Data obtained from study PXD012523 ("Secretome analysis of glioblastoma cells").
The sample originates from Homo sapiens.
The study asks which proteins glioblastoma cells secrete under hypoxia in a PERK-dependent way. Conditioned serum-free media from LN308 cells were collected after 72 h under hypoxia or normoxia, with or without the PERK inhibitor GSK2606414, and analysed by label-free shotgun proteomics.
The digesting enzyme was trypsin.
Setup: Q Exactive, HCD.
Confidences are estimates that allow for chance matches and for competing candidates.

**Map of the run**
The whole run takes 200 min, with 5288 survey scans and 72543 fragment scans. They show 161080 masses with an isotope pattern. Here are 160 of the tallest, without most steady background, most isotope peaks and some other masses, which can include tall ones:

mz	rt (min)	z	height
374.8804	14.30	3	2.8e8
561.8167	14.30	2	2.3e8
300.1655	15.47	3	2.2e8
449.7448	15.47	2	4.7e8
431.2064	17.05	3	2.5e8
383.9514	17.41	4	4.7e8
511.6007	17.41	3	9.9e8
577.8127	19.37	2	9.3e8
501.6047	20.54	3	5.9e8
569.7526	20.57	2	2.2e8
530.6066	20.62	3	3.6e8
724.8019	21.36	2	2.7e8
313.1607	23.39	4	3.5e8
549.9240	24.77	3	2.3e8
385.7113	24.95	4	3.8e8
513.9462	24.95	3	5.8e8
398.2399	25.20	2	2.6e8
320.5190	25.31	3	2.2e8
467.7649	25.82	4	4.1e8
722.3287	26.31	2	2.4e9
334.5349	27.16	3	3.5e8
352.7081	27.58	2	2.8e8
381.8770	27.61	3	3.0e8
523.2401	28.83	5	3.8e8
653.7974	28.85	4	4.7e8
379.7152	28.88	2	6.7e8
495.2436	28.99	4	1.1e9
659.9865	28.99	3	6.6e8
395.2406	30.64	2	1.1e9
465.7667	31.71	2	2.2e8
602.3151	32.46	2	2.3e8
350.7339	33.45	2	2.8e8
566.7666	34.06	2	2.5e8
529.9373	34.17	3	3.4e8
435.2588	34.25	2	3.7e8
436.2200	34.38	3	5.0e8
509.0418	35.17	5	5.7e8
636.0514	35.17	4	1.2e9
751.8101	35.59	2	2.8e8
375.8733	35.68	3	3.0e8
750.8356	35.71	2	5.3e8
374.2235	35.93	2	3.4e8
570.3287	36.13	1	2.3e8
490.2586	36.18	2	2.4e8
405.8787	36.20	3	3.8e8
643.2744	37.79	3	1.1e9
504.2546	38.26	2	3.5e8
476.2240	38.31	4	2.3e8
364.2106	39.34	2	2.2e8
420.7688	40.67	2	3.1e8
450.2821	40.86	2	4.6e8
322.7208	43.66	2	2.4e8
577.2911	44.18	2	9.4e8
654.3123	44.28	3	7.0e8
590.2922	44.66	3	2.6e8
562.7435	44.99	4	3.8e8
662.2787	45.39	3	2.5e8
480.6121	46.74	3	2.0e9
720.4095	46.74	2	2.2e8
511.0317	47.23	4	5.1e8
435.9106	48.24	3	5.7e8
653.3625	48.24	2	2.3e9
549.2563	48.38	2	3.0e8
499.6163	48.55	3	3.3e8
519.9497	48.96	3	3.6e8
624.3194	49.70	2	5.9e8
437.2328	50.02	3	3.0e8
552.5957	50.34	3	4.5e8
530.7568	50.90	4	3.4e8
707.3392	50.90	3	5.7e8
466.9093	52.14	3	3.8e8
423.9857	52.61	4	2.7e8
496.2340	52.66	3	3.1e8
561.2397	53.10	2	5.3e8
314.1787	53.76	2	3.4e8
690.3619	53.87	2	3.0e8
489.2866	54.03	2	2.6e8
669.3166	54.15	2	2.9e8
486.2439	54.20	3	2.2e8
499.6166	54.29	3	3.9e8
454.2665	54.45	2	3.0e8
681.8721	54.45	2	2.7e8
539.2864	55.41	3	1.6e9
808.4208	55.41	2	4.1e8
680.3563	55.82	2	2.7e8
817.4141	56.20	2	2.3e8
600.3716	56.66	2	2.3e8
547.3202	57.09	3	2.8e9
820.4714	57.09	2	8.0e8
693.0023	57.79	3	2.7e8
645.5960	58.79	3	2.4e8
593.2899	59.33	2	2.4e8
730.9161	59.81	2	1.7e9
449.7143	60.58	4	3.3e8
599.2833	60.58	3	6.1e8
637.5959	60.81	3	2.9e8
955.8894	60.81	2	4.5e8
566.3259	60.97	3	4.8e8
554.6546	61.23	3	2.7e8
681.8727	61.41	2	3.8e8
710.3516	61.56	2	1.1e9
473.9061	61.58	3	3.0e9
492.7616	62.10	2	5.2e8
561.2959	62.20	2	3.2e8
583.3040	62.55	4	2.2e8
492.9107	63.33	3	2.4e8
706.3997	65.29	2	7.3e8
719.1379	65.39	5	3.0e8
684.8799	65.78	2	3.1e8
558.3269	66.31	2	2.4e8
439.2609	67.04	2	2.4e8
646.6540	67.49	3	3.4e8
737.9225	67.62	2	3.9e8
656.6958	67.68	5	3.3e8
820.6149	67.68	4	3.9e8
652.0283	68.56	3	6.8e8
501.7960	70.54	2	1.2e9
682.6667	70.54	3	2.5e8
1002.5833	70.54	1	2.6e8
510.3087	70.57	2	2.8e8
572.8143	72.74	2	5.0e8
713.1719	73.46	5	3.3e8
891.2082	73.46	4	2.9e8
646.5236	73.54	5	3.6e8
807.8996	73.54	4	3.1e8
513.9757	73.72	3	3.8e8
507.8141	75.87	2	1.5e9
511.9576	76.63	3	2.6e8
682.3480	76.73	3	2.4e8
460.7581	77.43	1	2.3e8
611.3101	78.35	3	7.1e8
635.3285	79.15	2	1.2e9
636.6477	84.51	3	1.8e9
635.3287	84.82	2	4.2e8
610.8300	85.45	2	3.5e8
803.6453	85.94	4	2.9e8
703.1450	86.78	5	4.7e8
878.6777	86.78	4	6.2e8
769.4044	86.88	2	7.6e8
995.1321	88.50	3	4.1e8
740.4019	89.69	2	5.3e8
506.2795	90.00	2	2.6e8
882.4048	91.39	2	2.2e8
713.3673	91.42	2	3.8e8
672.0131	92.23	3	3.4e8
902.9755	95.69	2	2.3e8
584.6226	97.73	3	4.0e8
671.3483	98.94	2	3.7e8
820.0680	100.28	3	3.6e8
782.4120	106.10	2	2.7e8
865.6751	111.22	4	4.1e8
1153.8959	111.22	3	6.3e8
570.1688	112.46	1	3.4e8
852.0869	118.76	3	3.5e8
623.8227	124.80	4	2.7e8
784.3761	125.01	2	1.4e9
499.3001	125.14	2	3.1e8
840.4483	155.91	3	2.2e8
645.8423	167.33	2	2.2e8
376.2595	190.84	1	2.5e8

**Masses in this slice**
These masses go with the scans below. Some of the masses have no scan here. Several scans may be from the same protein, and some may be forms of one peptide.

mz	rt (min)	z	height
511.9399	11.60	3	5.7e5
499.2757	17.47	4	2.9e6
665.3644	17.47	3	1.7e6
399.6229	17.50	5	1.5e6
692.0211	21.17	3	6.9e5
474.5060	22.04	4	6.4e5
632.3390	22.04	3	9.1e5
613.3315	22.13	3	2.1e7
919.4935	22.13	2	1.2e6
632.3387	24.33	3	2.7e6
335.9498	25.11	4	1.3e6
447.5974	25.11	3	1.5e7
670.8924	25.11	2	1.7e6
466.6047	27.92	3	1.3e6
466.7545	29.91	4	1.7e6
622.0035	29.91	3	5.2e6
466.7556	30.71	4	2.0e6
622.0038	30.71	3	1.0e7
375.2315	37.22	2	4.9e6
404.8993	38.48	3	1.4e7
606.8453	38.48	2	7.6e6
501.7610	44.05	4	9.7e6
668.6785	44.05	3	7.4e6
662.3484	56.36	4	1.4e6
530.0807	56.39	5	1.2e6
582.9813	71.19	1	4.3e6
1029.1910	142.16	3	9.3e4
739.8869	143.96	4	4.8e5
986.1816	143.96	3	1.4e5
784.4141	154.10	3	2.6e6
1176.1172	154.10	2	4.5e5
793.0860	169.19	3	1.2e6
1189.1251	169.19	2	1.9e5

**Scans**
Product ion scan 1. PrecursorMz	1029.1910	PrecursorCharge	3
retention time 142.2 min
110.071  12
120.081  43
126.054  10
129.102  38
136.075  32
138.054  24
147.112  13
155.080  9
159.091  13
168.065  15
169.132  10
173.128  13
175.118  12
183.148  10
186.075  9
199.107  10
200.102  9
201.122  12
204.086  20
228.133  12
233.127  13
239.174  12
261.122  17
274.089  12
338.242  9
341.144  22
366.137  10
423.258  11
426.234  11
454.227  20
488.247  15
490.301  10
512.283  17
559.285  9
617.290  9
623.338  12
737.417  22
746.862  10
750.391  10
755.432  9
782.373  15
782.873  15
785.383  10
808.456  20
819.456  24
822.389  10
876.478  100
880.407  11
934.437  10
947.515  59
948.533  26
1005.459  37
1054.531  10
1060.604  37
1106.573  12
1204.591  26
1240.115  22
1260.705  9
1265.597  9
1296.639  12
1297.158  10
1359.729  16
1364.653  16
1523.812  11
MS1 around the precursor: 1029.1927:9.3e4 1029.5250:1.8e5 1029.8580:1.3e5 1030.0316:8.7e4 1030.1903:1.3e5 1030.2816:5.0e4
Marked peaks:
120.081: immonium F
129.102: y1-H2O
136.075: immonium Y
147.112: y1
200.102: internal GAA
423.258: y3
488.247: internal PYVQ
512.283: internal PSKGAA
559.285: internal PYVQA
623.338: y5
746.862: b15++
782.373: b16++
782.873: b16++ isotope
819.456: y7
876.478: y8
947.515: y9
1005.459: b11
1060.604: y10
1260.705: y12
1364.653: b14
Peptide: GYADSPSKGAAPYVQAFDSLLAGPVAEYLK (90%)
Protein: a variant or close relative of Adenylyl cyclase-associated protein 1 (CAP1, Q01518)

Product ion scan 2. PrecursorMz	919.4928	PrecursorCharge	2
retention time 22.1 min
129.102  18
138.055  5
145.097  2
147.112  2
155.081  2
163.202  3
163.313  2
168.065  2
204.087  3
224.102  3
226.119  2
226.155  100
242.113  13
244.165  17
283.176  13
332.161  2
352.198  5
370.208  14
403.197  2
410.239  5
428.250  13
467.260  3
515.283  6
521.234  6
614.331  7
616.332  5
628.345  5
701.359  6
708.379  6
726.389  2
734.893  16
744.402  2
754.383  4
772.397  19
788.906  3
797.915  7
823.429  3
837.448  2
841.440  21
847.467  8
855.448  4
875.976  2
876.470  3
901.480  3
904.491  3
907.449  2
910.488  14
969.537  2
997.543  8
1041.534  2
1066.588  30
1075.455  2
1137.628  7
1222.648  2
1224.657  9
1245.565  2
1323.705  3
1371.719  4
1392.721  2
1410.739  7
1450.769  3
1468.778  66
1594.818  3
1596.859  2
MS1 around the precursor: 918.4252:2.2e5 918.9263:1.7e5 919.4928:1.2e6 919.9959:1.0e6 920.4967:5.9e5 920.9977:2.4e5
Marked peaks:
129.102: y1-H2O
147.112: y1
155.081: internal GP
224.102: b3-H2O
226.119: internal PQ
226.155: y2-H2O
242.113: b3
244.165: y2
283.176: internal GPK
332.161: internal PFS
352.198: b4-H2O
370.208: b4
403.197: internal PFSA
410.239: y4-H2O
428.250: y4
467.260: b5
515.283: y5
614.331: b6
616.332: y6
628.345: internal PKPFSA
701.359: b7
734.893: y14++
744.402: a8
754.383: b8-H2O
772.397: b8
788.906: b16-H2O++
797.915: b16++
823.429: y8-H2O
841.440: y8
847.467: y16++
875.976: y17++
910.488: prec-H2O++
969.537: y9
997.543: b10
1066.588: y10
1137.628: y11
1222.648: b12
1224.657: y12
1323.705: b13
1371.719: y13
1392.721: b14-H2O
1410.739: b14
1450.769: y14-H2O
1468.778: y14
1594.818: b16
1596.859: y15
Peptide: SGPKPFSAPKPQTSPSPK (99%)
Protein: Adenylyl cyclase-associated protein 1 (CAP1, Q01518)

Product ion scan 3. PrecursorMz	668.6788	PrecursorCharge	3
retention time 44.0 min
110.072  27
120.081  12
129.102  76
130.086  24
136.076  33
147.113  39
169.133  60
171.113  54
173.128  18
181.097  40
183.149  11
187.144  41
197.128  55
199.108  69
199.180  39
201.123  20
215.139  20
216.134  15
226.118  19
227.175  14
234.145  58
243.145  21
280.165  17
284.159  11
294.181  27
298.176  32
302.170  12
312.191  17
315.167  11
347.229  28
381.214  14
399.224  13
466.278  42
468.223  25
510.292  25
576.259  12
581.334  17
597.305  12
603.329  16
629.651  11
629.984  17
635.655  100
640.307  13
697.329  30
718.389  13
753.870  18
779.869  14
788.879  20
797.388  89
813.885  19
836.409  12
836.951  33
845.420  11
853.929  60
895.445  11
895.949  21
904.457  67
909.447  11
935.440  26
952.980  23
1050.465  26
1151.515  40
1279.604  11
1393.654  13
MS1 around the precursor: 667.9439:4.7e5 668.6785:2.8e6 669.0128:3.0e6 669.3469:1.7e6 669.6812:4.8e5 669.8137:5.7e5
Marked peaks:
110.072: immonium H
129.102: y1-H2O
130.086: y1-NH3
136.076: immonium Y
147.113: y1
169.133: a2
171.113: internal PT-CO
173.128: internal IS-CO
181.097: internal PT-H2O
187.144: internal TI-CO
197.128: b2
199.108: internal PT
201.123: internal IS
215.139: internal TI
216.134: y2-H2O
234.145: y2
243.145: internal NK
280.165: b3-H2O
284.159: internal TIS-H2O
294.181: internal PTI-H2O
298.176: b3
302.170: internal TIS
312.191: internal PTI
315.167: internal SIN
347.229: y3
399.224: internal PTIS
468.223: y8++
510.292: y4
576.259: y10++
581.334: y5
635.655: y17+++
640.307: y11++
697.329: y12++
718.389: y6
753.870: y13++
788.879: y14-NH3++
797.388: y14++
845.420: y15-NH3++
853.929: y15++
895.445: y16-H2O++
895.949: y16-H2O++ isotope
904.457: y16++
935.440: y8
952.980: y17++
1050.465: y9
1151.515: y10
1279.604: y11
1393.654: y12
Peptide: VPTISINKTDGC(+57.02)HAYLSK (99%)
Protein: Adenylyl cyclase-associated protein 1 (CAP1, Q01518)

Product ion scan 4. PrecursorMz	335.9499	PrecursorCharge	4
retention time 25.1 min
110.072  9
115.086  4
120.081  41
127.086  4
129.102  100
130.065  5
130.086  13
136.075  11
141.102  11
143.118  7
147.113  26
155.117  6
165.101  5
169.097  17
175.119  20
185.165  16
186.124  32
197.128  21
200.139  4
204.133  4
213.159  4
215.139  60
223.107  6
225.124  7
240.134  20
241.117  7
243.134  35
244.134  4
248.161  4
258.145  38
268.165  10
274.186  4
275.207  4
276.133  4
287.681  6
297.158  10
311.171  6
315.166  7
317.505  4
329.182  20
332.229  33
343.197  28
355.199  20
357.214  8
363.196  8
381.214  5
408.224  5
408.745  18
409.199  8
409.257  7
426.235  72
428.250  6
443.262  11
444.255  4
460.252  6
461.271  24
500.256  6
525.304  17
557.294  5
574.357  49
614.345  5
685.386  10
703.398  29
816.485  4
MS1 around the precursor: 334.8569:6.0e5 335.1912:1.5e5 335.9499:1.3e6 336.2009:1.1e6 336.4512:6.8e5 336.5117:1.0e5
Marked peaks:
129.102: y1-H2O
130.086: y1-NH3
147.113: y1
169.097: b3-H2O++
185.165: internal VL-CO
186.124: internal GK
213.159: internal VL
215.139: internal LE-CO
225.124: internal LE-H2O
240.134: b2-H2O
241.117: b2-NH3
243.134: internal LE
258.145: b2
268.165: internal PAV
275.207: y2
287.681: y5++
297.158: internal EGK-H2O
315.166: internal EGK
332.229: y3
343.197: y6-H2O++
355.199: b3
408.224: b4-H2O
408.745: y7++
426.235: b4
428.250: internal LEGK
443.262: y4-H2O
461.271: y4
525.304: b5
574.357: y5
685.386: y6-H2O
703.398: y6
816.485: y7
Peptide: KEPAVLELEGKK (99%)
Protein: Adenylyl cyclase-associated protein 1 (CAP1, Q01518)

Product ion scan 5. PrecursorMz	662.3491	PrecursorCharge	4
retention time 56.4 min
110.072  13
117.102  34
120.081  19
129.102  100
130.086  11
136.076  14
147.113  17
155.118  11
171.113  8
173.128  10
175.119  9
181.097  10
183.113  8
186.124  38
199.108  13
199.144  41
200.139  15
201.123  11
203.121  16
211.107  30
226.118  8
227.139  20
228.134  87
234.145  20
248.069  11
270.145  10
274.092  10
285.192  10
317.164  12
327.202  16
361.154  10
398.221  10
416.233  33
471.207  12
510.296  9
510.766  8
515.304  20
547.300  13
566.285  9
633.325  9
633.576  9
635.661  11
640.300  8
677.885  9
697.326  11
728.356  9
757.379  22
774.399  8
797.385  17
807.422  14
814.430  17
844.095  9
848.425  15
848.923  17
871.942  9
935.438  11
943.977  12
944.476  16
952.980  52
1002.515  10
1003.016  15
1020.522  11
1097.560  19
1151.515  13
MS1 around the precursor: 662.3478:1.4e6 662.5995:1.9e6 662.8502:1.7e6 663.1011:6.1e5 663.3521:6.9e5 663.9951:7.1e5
Against scan 3, this peptide measures about 642.35 Da heavier. The peaks in common include that scan's y2, y4, y8, y10, y12++, y14++, y17++ and y17+++.
Marked peaks:
110.072: immonium H
129.102: y1-H2O
130.086: y1-NH3
136.076: immonium Y
147.113: y1
200.139: a2
211.107: b2-NH3
228.134: b2
234.145: y2
285.192: internal GKV
317.164: internal MGK
327.202: b3
416.233: internal VMGK
510.296: y4
635.661: y17+++
697.326: y12++
797.385: y14++
935.438: y8
943.977: y17-H2O++
944.476: y17-H2O++ isotope
952.980: y17++
1002.515: y18++
1003.016: y18++ isotope
1151.515: y10
Peptide: VQVMGKVPTISINKTDGC(+57.02)HAYLSK (99%)
Protein: Adenylyl cyclase-associated protein 1 (CAP1, Q01518)

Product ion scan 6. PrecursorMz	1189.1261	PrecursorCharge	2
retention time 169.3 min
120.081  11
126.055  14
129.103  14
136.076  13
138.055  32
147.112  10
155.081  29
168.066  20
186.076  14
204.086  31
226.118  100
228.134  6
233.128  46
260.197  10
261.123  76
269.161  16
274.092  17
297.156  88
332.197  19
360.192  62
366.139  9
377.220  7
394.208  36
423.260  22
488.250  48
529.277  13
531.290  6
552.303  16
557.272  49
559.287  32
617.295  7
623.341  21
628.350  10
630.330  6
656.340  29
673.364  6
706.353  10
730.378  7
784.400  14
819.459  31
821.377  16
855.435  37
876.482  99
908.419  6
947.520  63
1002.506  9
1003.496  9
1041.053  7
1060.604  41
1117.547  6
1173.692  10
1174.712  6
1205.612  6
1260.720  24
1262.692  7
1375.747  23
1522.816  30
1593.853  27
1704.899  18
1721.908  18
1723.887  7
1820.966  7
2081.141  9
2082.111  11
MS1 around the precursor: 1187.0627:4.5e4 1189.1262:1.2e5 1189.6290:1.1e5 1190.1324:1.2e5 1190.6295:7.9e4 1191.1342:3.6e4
Marked peaks:
120.081: immonium F
129.103: y1-H2O
136.076: immonium Y
147.112: y1
155.081: b2
226.118: b3
228.134: internal VQ
233.128: internal PY-CO
260.197: y2
261.123: internal PY
269.161: a4
297.156: b4
360.192: internal PYV
394.208: b5
423.260: y3
488.250: internal PYVQ
529.277: a6
552.303: y4
557.272: b6
559.287: internal PYVQA
623.341: y5
628.350: a7
656.340: b7
706.353: internal PYVQAF
784.400: b8
819.459: y7
855.435: b9
876.482: y8
947.520: y9
1002.506: b10
1041.053: y19++
1060.604: y10
1173.692: y11
1260.720: y12
1375.747: y13
1522.816: y14
1593.853: y15
1704.899: y16-NH3
1721.908: y16
1820.966: y17
Peptide: (+26.02)-AGAAPYVQAFDSLLAGPVAEYLK (90%)
Protein: Adenylyl cyclase-associated protein 1 (CAP1, Q01518)

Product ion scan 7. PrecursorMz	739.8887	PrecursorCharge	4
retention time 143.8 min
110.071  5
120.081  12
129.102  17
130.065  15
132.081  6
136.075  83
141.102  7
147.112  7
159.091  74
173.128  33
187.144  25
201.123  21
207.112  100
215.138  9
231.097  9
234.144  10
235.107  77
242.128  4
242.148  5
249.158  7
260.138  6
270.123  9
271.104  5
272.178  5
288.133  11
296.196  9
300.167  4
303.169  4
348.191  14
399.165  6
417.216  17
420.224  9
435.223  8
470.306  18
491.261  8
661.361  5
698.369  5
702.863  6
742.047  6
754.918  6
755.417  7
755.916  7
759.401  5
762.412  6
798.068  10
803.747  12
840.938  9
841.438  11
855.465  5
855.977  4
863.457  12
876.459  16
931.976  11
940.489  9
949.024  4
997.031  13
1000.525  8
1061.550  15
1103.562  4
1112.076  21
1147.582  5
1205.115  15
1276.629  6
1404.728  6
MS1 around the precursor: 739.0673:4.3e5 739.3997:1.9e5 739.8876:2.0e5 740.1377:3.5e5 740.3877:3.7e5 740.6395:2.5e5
Marked peaks:
110.071: immonium H
120.081: immonium F
129.102: y1-H2O
136.075: immonium Y
147.112: y1
159.091: immonium W
173.128: internal LS-CO
201.123: internal LS
207.112: a2
231.097: internal TE
234.144: y2
235.107: b2
242.148: internal LQ
260.138: internal WT-CO
270.123: internal WT-H2O
288.133: internal WT
348.191: b3
417.216: b4-H2O
420.224: y3
435.223: b4
491.261: y4
661.361: y6
702.863: y12++
759.401: y13++
762.412: y7
803.747: y20+++
840.938: b14++
841.438: y21+++
863.457: y8
876.459: y15++
931.976: y16-NH3++
940.489: y16++
997.031: y17++
1000.525: y9
1061.550: y18++
1103.562: y19-NH3++
1112.076: y19++
1147.582: y10
1205.115: y20++
1276.629: y11
1404.728: y12
Peptide: AYLSIWTELQAYIKEFHTTGLAWSK (99%)
Protein: Adenylyl cyclase-associated protein 1 (CAP1, Q01518)

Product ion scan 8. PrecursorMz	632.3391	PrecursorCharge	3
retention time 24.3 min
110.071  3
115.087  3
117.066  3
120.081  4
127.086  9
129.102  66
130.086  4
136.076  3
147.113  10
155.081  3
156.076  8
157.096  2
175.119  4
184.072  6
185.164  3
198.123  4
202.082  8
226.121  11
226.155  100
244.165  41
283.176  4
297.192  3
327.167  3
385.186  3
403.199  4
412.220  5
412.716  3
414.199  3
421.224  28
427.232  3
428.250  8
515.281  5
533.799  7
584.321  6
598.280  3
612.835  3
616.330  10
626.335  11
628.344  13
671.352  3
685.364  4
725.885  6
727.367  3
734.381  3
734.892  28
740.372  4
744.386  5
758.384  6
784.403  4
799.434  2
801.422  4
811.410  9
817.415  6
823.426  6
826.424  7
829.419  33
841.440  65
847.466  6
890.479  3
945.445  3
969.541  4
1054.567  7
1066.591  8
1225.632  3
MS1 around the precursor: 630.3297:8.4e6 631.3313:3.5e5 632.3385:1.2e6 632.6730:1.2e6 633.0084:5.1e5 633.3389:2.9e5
Against scan 2, this peptide measures about 57.02 Da heavier. Recurring here: scan 2's y4, y5, y6, y8, y9, y10, y14++ and y16++. Moved by the same mass: scan 2's b4 to 427.232, b6 to 671.352, b7 to 758.384, b8 to 829.419, b10 to 1054.567.
Marked peaks:
117.066: a1
120.081: immonium F
127.086: internal GP-CO
129.102: y1-H2O
130.086: y1-NH3
147.113: y1
155.081: internal GP
157.096: y3-H2O++
184.072: b2-H2O
202.082: b2
226.155: y2-H2O
244.165: y2
283.176: internal GPK
297.192: internal APK
327.167: internal PQT
403.199: internal PFSA
412.220: y8-H2O++
414.199: internal PQTS
421.224: y8++
427.232: b4
428.250: y4
515.281: y5
533.799: y10++
584.321: y17+++
598.280: internal PQTSPS
612.835: y12++
616.330: y6
626.335: prec-H2O+++
628.344: internal PKPFSA
671.352: b6
725.885: y14-H2O++
727.367: y7-NH3
734.381: b14++
734.892: y14++
740.372: b7-H2O
744.386: y7
758.384: b7
801.422: a8
811.410: b8-H2O
817.415: b16-H2O++
823.426: y8-H2O
826.424: b16++
829.419: b8
841.440: y8
847.466: y16++
969.541: y9
1054.567: b10
1066.591: y10
Peptide: (+57.02)-SGPKPFSAPKPQTSPSPK (70%)
Protein: Adenylyl cyclase-associated protein 1 (CAP1, Q01518), if the peptide is right

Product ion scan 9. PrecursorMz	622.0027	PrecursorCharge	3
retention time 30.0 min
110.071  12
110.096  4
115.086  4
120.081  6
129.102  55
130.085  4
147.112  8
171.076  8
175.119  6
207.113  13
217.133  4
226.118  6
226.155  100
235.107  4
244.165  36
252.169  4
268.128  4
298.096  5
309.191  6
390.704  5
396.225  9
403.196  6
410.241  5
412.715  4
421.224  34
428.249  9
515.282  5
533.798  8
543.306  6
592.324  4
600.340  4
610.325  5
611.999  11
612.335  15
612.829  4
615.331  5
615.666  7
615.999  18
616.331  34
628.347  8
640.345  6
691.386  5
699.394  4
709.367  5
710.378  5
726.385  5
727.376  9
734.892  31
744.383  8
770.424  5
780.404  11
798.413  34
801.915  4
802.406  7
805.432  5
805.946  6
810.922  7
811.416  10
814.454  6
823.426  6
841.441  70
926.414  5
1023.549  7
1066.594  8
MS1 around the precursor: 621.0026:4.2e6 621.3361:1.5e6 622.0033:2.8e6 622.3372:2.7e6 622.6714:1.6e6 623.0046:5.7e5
Relative to scan 2, this peptide measures about 26.02 Da heavier. Recurring here: scan 2's y1, y2, y4, y5, y6, y8, y10 and y14++. Moved by the same mass: scan 2's b3 to 268.128, b4 to 396.225, b6 to 640.345, b7 to 727.376, b8 to 798.413.
Marked peaks:
120.081: immonium F
129.102: y1-H2O
130.085: y1-NH3
147.112: y1
171.076: b2
207.113: internal FS-CO
226.118: internal PQ
226.155: y2-H2O
235.107: internal FS
244.165: y2
268.128: b3
390.704: b8-H2O++
396.225: b4
403.196: internal PFSA
410.241: y4-H2O
412.715: y8-NH3++
421.224: y8++
428.249: y4
515.282: y5
533.798: y10++
612.829: y12++
615.999: prec-H2O+++
616.331: y6
628.347: internal PKPFSA
640.345: b6
709.367: b7-H2O
727.376: b7
734.892: y14++
744.383: y7
770.424: a8
780.404: b8-H2O
798.413: b8
801.915: b16-H2O++
802.406: b16-NH3++
810.922: b16++
823.426: y8-H2O
841.441: y8
1066.594: y10
Peptide: (+26.02)-SGPKPFSAPKPQTSPSPK (85%)
Protein: Adenylyl cyclase-associated protein 1 (CAP1, Q01518)

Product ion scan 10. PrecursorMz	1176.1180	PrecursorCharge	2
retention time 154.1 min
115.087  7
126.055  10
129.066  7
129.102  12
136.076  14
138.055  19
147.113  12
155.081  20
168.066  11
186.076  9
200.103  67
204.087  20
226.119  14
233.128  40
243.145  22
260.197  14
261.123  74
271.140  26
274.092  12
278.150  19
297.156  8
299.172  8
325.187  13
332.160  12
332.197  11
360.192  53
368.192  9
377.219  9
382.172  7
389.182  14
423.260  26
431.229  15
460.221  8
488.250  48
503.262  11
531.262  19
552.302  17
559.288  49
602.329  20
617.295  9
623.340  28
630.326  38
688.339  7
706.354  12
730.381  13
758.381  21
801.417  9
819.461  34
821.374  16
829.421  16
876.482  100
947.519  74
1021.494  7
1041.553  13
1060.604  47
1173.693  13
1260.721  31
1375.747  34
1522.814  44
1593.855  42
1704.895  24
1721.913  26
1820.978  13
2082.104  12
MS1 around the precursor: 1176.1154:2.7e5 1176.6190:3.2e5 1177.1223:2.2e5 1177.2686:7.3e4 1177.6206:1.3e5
Against scan 6, this peptide measures about 26.02 Da lighter. The peaks in common include that scan's y10, y11, y12, y13, y14, y15, y16 and y17. Shifted by that mass: scan 6's b2 to 129.066, b3 to 200.103, b4 to 271.140, b5 to 368.192, b6 to 531.262.
Marked peaks:
129.066: b2
129.102: y1-H2O
136.076: immonium Y
147.113: y1
155.081: internal GP
200.103: b3
226.119: internal AGP
233.128: internal PY-CO
243.145: a4
260.197: y2
261.123: internal PY
271.140: b4
297.156: internal GAAP
299.172: internal VQA
325.187: internal AGPV
332.160: internal APY
360.192: internal PYV
368.192: b5
423.260: y3
431.229: internal APYV
488.250: internal PYVQ
503.262: a6
531.262: b6
552.302: y4
559.288: internal PYVQA
602.329: a7
623.340: y5
630.326: b7
706.354: internal PYVQAF
758.381: b8
819.461: y7
829.421: b9
876.482: y8
947.519: y9
1060.604: y10
1173.693: y11
1260.721: y12
1375.747: y13
1522.814: y14
1593.855: y15
1704.895: y16-NH3
1721.913: y16
1820.978: y17
Peptide: AGAAPYVQAFDSLLAGPVAEYLK (99%)
Protein: Adenylyl cyclase-associated protein 1 (CAP1, Q01518)

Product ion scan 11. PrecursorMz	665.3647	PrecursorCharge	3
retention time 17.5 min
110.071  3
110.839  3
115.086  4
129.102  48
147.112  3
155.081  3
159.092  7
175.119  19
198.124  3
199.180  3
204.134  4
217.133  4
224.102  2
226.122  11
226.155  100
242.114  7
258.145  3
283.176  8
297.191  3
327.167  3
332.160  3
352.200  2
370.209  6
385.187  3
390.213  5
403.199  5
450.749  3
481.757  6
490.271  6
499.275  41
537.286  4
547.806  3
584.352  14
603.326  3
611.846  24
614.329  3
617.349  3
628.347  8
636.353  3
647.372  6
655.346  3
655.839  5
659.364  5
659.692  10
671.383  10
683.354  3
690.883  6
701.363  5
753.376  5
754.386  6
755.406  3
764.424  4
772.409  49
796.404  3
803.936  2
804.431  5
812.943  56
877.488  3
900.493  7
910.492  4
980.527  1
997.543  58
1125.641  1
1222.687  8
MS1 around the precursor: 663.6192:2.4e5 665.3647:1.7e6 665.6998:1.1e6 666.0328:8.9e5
Relative to scan 2, the neutral mass is about 156.10 Da heavier. Shared peaks include that scan's b3, b4, b6, b7, b8 and b10. Moved by the same mass, divided by the ion's charge: scan 2's y4 to 584.352 (y5 here), y5 to 671.383 (y6 here), y9 to 1125.641 (y10 here), y10 to 1222.687 (y11 here), y14++ to 812.943 (y15++ here).
Marked peaks:
155.081: internal GP
175.119: y1
224.102: b3-H2O
226.155: internal PK
242.114: b3
283.176: internal GPK
297.191: internal APK
327.167: internal PQT
332.160: internal PFS
352.200: b4-H2O
370.209: b4
403.199: internal PFSA
450.749: y8++
490.271: b10-H2O++
499.275: b10++
547.806: b11++
584.352: y5
603.326: b12-NH3++
611.846: y11++
614.329: b6
617.349: y17+++
628.347: internal PKPFSA
636.353: y18+++
647.372: y12++
659.364: prec-H2O+++
659.692: prec-NH3+++
671.383: y6
683.354: b7-H2O
690.883: y13++
701.363: b7
754.386: b15++
755.406: y7-NH3
764.424: y14++
772.409: b8
803.936: y15-H2O++
804.431: y15-NH3++
812.943: y15++
900.493: y8
910.492: b18++
980.527: b10-NH3
997.543: b10
1125.641: y10
1222.687: y11
Peptide: SGPKPFSAPKPQTSPSPKR (99%)
Protein: Adenylyl cyclase-associated protein 1 (CAP1, Q01518)

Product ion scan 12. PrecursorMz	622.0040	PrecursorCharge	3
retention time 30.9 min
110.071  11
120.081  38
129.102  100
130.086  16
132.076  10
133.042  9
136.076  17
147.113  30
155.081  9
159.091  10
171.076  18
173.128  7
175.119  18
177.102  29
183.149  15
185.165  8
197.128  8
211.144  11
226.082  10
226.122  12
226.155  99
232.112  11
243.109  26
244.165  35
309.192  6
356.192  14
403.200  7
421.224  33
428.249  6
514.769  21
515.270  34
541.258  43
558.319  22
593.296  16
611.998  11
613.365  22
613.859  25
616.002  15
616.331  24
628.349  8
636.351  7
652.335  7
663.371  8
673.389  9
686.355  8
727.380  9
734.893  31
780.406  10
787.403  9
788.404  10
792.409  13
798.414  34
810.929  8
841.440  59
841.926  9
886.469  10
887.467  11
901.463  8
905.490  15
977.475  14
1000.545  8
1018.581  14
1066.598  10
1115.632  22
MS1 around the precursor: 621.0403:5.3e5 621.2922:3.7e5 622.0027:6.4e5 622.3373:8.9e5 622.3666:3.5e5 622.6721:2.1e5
The same precursor as scan 9. The peaks in common include that scan's y1, y2, y4, y6, y8, y8++, y10 and y14++.
Marked peaks:
120.081: immonium F
129.102: y1-H2O
130.086: y1-NH3
147.113: y1
171.076: b2
226.155: y2-H2O
244.165: y2
403.200: internal PFSA
421.224: y8++
428.249: y4
616.002: prec-H2O+++
616.331: y6
628.349: internal PKPFSA
727.380: b7
734.893: y14++
780.406: b8-H2O
798.414: b8
810.929: b16++
841.440: y8
1066.598: y10
Peptide: (+26.02)-SGPKPFSAPKPQTSPSPK (80%)
Protein: Adenylyl cyclase-associated protein 1 (CAP1, Q01518), if the peptide is right

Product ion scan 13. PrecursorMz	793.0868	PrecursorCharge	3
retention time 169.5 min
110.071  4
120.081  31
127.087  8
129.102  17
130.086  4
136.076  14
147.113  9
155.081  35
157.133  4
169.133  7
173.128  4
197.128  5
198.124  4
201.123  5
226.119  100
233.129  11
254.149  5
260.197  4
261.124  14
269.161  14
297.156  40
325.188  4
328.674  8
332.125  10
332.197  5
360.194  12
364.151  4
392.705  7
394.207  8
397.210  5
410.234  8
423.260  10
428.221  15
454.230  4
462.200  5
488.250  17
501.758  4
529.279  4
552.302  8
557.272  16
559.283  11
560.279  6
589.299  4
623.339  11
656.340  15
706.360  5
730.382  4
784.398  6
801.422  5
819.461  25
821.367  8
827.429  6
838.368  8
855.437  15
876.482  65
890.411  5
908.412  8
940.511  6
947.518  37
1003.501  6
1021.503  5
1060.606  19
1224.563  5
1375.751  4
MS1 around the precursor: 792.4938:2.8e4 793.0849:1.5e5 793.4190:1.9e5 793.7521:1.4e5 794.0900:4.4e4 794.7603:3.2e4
The same neutral mass as scan 6, at another charge and at about the same time. Shared peaks include scan 6's y3, y4, y5, y7, y8, y9, y10 and y13.
Marked peaks:
120.081: immonium F
127.087: a2
129.102: y1-H2O
130.086: y1-NH3
136.076: immonium Y
147.113: y1
155.081: b2
169.133: internal PV-CO
173.128: internal SL-CO
197.128: internal PV
198.124: a3
201.123: internal SL
226.119: b3
233.129: internal PY-CO
254.149: internal GPV
260.197: y2
261.124: internal PY
269.161: a4
297.156: b4
325.188: internal AGPV
360.194: internal PYV
364.151: internal AEY
394.207: b5
397.210: internal PVAE
410.234: y7++
423.260: y3
462.200: internal QAFD
488.250: internal PYVQ
529.279: a6
552.302: y4
557.272: b6
559.283: internal PYVQA
623.339: y5
656.340: b7
706.360: internal PYVQAF
784.398: b8
819.461: y7
855.437: b9
876.482: y8
947.518: y9
1060.606: y10
1375.751: y13
Peptide: (+26.02)-AGAAPYVQAFDSLLAGPVAEYLK (90%)
Protein: Adenylyl cyclase-associated protein 1 (CAP1, Q01518)

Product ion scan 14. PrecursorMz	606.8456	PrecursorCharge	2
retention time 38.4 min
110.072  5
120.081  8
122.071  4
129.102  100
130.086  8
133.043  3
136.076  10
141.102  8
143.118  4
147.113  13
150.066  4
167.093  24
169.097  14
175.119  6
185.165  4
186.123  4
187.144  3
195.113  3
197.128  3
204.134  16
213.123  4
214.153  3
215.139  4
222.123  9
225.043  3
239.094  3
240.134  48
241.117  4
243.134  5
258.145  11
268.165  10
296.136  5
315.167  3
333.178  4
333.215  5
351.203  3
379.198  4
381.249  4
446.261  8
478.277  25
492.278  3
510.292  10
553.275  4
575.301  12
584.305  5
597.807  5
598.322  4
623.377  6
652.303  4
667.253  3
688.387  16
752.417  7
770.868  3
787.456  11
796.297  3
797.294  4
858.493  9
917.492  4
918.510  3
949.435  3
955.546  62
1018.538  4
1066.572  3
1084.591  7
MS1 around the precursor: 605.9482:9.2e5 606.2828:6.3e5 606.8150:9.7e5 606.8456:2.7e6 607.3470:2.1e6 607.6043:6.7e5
Against scan 4, this peptide measures about 128.09 Da lighter. Recurring here: scan 4's b2 and y1. Moved by the same mass: scan 4's y3 to 204.134 (y2 here), y4 to 333.178 (y3 here), y5 to 446.261 (y4 here), y6 to 575.301 (y5 here), y7 to 688.387 (y6 here).
Marked peaks:
129.102: y1-H2O
130.086: y1-NH3
141.102: internal PA-CO
147.113: y1
169.097: internal PA
186.123: y2-H2O
204.134: y2
215.139: internal LE-CO
240.134: b2-H2O
241.117: b2-NH3
243.134: internal LE
258.145: b2
268.165: internal PAV
315.167: y3-H2O
333.178: y3
381.249: internal PAVL
446.261: y4
478.277: y9++
510.292: internal PAVLE
575.301: y5
623.377: internal PAVLEL
688.387: y6
787.456: y7
858.493: y8
955.546: y9
1066.572: b10
1084.591: y10
Peptide: KEPAVLELEGK (99%)
Protein: Adenylyl cyclase-associated protein 1 (CAP1, Q01518)

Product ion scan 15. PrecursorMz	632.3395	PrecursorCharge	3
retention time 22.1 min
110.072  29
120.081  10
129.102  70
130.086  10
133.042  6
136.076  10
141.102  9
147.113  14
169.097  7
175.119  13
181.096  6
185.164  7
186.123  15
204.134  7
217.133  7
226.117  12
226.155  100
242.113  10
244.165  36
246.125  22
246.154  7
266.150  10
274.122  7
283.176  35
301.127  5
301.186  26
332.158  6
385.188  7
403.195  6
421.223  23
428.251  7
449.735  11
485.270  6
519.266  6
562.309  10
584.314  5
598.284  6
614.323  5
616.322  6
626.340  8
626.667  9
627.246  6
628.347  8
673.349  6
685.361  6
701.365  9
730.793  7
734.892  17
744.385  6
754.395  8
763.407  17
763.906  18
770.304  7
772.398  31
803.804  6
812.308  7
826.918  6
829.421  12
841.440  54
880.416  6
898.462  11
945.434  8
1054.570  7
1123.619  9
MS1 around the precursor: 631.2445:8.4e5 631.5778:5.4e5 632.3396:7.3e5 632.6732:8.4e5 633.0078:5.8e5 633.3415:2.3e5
Compared with scan 2, the neutral mass is about 57.03 Da heavier. Recurring here: scan 2's b6, b7, b8, y1, y2, y4, y6 and y8. Moved by the same mass, divided by the ion's charge: that scan's b10 to 1054.570, y10 to 1123.619, y14++ to 763.407.
Marked peaks:
120.081: immonium F
129.102: y1-H2O
130.086: y1-NH3
147.113: y1
226.155: y2-H2O
242.113: b3
244.165: y2
283.176: internal GPK
332.158: internal PFS
403.195: internal PFSA
421.223: y8++
428.251: y4
519.266: b10-NH3++
562.309: y10++
598.284: internal PQTSPS
614.323: b6
616.322: y6
626.340: prec-H2O+++
626.667: prec-NH3+++
628.347: internal PKPFSA
701.365: b7
744.385: y7
754.395: b8-H2O
763.407: y14++
763.906: y14++ isotope
772.398: b8
841.440: y8
1054.570: b10
1123.619: y10
Peptide: SGPKPFSAPK(+57.02)PQTSPSPK (65%)
Protein: Adenylyl cyclase-associated protein 1 (CAP1, Q01518), if the peptide is right

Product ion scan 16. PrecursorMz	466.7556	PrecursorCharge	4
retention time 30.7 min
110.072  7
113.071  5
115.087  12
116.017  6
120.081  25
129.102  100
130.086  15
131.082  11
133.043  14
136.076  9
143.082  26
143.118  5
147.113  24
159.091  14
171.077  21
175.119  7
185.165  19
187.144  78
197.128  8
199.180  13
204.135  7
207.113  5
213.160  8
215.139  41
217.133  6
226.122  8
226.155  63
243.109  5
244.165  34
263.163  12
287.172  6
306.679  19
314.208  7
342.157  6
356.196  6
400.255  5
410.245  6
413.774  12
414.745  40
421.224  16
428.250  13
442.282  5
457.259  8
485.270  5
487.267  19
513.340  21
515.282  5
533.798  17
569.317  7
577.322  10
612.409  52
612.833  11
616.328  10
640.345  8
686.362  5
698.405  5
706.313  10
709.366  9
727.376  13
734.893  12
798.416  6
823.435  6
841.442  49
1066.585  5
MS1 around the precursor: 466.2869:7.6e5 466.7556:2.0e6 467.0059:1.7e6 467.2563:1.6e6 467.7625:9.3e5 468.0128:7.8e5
The same neutral mass as scan 9, at another charge. Recurring here: scan 9's y5, y6, y8, y8++, y10, y10++, y12++ and y14++.
Marked peaks:
120.081: immonium F
129.102: y1-H2O
130.086: y1-NH3
143.082: a2
147.113: y1
171.077: b2
226.155: y2-H2O
244.165: y2
421.224: y8++
428.250: y4
485.270: y9++
515.282: y5
533.798: y10++
569.317: y11++
612.833: y12++
616.328: y6
640.345: b6
686.362: y13++
709.366: b7-H2O
727.376: b7
734.893: y14++
798.416: b8
823.435: y8-H2O
841.442: y8
1066.585: y10
Peptide: (+26.02)-SGPKPFSAPKPQTSPSPK (70%)
Protein: Adenylyl cyclase-associated protein 1 (CAP1, Q01518), if the peptide is right

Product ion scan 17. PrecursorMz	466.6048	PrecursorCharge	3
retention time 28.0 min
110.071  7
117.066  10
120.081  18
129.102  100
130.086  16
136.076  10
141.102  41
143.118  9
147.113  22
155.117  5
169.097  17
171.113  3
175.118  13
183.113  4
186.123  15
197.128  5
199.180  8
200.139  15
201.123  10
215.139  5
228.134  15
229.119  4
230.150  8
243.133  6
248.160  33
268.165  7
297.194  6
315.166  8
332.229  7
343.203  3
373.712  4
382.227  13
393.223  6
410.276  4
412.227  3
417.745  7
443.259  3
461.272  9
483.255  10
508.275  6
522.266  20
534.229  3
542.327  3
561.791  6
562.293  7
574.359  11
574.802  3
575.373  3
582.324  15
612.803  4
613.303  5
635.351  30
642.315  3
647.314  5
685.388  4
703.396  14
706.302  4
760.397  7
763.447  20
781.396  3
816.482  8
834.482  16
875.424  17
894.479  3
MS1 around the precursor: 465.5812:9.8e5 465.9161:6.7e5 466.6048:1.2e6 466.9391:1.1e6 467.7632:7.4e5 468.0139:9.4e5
Marked peaks:
129.102: y1-H2O
130.086: y1-NH3
147.113: y1
268.165: internal PAV
315.166: b2
332.229: y3
443.259: y4-H2O
461.272: y4
483.255: b4
542.327: y10++
574.359: y5
582.324: b5
685.388: y6-H2O
703.396: y6
816.482: y7
Peptide: K(+57.02)EPAVLELEGKK (45%) / (+57.02)-KEPAVLELEGKK (40%)
Protein: Adenylyl cyclase-associated protein 1 (CAP1, Q01518)

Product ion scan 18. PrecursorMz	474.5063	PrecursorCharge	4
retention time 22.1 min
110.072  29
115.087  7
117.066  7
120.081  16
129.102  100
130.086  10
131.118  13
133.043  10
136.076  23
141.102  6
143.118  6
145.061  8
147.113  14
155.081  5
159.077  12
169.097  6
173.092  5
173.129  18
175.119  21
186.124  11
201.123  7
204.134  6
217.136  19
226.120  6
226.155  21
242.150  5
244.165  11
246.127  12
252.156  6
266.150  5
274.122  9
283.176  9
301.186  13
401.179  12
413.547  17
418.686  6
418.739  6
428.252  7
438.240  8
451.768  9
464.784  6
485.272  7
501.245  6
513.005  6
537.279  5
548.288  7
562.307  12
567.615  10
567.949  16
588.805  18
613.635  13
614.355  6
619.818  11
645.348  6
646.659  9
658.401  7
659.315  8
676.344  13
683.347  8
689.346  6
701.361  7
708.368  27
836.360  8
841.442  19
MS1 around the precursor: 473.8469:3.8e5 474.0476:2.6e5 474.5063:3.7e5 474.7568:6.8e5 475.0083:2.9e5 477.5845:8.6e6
Marked peaks:
117.066: a2
120.081: immonium F
129.102: y1-H2O
130.086: y1-NH3
145.061: b2
147.113: y1
226.155: y2-H2O
244.165: y2
428.252: y4
562.307: y10++
683.347: b7-H2O
701.361: b7
841.442: y8
Peptide: SGPKPFSAPK(+57.02)PQTSPSPK (35%)
Protein: Adenylyl cyclase-associated protein 1 (CAP1, Q01518), if the peptide is right

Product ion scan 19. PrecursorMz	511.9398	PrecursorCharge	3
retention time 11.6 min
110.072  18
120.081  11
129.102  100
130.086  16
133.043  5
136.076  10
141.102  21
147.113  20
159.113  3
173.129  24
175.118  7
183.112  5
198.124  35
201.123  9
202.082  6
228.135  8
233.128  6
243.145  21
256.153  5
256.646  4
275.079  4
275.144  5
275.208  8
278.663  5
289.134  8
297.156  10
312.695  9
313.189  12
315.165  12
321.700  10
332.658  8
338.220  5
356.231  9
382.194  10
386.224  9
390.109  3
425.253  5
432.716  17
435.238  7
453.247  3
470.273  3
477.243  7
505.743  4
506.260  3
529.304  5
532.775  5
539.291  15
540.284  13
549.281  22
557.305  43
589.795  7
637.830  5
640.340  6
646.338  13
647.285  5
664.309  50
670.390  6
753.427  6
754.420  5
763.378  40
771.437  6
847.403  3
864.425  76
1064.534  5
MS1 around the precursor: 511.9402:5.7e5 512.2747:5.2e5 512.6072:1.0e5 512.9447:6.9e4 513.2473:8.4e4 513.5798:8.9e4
Marked peaks:
129.102: y1-H2O
130.086: y1-NH3
133.043: immonium C(cam)
147.113: y1
173.129: internal SI-CO
183.112: internal SI-H2O
201.123: internal SI
202.082: internal NS
228.135: internal IN
243.145: b2
275.079: internal NC(+57.02)
275.144: y4++
275.208: y2
289.134: internal C(+57.02)K
297.156: internal INS-H2O
315.165: internal INS
332.658: y5++
338.220: b3-H2O
356.231: b3
382.194: y6++
386.224: b7++
390.109: internal DNC(+57.02)
432.716: y7++
435.238: y3
453.247: b4-NH3
470.273: b4
506.260: prec-NH3+++
532.775: y9++
539.291: b5-H2O
540.284: b5-NH3
549.281: y4
557.305: b5
589.795: y10++
637.830: y11-NH3++
646.338: y11++
647.285: y5-NH3
664.309: y5
670.390: b6
753.427: b7-H2O
763.378: y6
771.437: b7
847.403: y7-NH3
864.425: y7
1064.534: y9
Peptide: (+57.02)-GKINSITVDNC(+57.02)KK (70%)
Protein: Adenylyl cyclase-associated protein 1 (CAP1, Q01518), if the peptide is right

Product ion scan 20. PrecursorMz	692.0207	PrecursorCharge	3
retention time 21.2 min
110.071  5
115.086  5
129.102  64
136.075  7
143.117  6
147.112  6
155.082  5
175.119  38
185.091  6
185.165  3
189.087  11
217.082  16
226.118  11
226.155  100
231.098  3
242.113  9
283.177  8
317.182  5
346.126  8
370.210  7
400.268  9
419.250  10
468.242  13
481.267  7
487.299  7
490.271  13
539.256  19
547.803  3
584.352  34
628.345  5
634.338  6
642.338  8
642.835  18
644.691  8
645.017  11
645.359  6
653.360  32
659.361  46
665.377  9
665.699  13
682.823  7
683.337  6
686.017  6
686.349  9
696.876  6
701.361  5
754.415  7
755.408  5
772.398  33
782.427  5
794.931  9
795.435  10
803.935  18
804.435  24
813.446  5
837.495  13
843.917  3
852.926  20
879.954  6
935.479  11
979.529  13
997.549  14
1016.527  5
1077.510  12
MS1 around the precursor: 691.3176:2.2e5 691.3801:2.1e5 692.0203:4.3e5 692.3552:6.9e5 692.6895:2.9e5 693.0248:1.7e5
Against scan 11, the neutral mass is about 79.97 Da heavier. Shared peaks include that scan's b3, b4, b7, b8, b10, b11++, y1 and y5. Shifted by that mass, divided by the ion's charge: scan 11's y15++ to 852.926.
Marked peaks:
155.082: internal GP
175.119: y1
185.091: internal PS
226.118: internal PQ
226.155: internal PK
242.113: b3
283.177: internal GPK
370.210: b4
400.268: y3
487.299: y4
490.271: b10-H2O++
539.256: y9++
547.803: b11++
584.352: y5
628.345: internal PKPFSA
659.361: prec-H3PO4+++
686.017: prec-H2O+++
686.349: prec-NH3+++
701.361: b7
754.415: y7-H3PO4
755.408: y14-H3PO4++
772.398: b8
803.935: y15-H3PO4++
804.435: y15-H3PO4++ isotope
843.917: y15-H2O++
852.926: y15++
979.529: b10-H2O
997.549: b10
1077.510: y9
Peptide: SGPKPFSAPKPQTS(+79.97)PSPKR (75%) / SGPKPFSAPKPQT(+79.97)SPSPKR (20%)
Protein: Adenylyl cyclase-associated protein 1 (CAP1, Q01518)

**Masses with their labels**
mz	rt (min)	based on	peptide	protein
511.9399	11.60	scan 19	(+57.02)-GKINSITVDNC(+57.02)KK (uncertain)	CAP1, if the peptide is right
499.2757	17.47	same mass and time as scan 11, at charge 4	SGPKPFSAPKPQTSPSPKR	CAP1
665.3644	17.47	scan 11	SGPKPFSAPKPQTSPSPKR	CAP1
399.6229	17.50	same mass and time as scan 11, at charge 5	SGPKPFSAPKPQTSPSPKR	CAP1
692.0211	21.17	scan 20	SGPKPFSAPKPQTS(+79.97)PSPKR (site uncertain)	CAP1
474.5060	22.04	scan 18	SGPKPFSAPK(+57.02)PQTSPSPK (only a guess)	CAP1, if the peptide is right
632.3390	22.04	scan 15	SGPKPFSAPK(+57.02)PQTSPSPK (uncertain)	CAP1, if the peptide is right
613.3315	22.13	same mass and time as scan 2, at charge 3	SGPKPFSAPKPQTSPSPK	CAP1
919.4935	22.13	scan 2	SGPKPFSAPKPQTSPSPK	CAP1
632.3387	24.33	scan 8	(+57.02)-SGPKPFSAPKPQTSPSPK (uncertain)	CAP1, if the peptide is right
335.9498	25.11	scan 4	KEPAVLELEGKK	CAP1
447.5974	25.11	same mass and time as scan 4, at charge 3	KEPAVLELEGKK	CAP1
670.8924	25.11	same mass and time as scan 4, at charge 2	KEPAVLELEGKK	CAP1
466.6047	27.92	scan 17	K(+57.02)EPAVLELEGKK (site uncertain)	CAP1
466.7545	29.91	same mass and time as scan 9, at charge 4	(+26.02)-SGPKPFSAPKPQTSPSPK	CAP1
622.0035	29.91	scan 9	(+26.02)-SGPKPFSAPKPQTSPSPK	CAP1
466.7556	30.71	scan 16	(+26.02)-SGPKPFSAPKPQTSPSPK (uncertain)	CAP1, if the peptide is right
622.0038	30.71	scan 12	(+26.02)-SGPKPFSAPKPQTSPSPK (uncertain)	CAP1, if the peptide is right
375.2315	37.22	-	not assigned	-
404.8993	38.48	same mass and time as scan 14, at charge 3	KEPAVLELEGK	CAP1
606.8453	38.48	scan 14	KEPAVLELEGK	CAP1
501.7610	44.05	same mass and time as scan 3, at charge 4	VPTISINKTDGC(+57.02)HAYLSK	CAP1
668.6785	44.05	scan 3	VPTISINKTDGC(+57.02)HAYLSK	CAP1
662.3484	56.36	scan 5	VQVMGKVPTISINKTDGC(+57.02)HAYLSK	CAP1
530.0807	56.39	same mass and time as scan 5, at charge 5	VQVMGKVPTISINKTDGC(+57.02)HAYLSK	CAP1
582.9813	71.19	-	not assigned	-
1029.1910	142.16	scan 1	GYADSPSKGAAPYVQAFDSLLAGPVAEYLK	a variant or close relative of CAP1
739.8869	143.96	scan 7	AYLSIWTELQAYIKEFHTTGLAWSK	CAP1
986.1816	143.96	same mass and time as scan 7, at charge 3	AYLSIWTELQAYIKEFHTTGLAWSK	CAP1
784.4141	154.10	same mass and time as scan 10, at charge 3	AGAAPYVQAFDSLLAGPVAEYLK	CAP1
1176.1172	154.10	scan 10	AGAAPYVQAFDSLLAGPVAEYLK	CAP1
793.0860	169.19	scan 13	(+26.02)-AGAAPYVQAFDSLLAGPVAEYLK	CAP1
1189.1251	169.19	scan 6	(+26.02)-AGAAPYVQAFDSLLAGPVAEYLK	CAP1

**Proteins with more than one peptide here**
- Scans 1, 2, 3, 4, 5, 6, 7, 9, 10, 11, 13, 14, 17 and 20: 9 peptides of Adenylyl cyclase-associated protein 1 (CAP1, Q01518) or of its close relatives. Scans 8, 12, 15, 16, 18 and 19 may belong here too.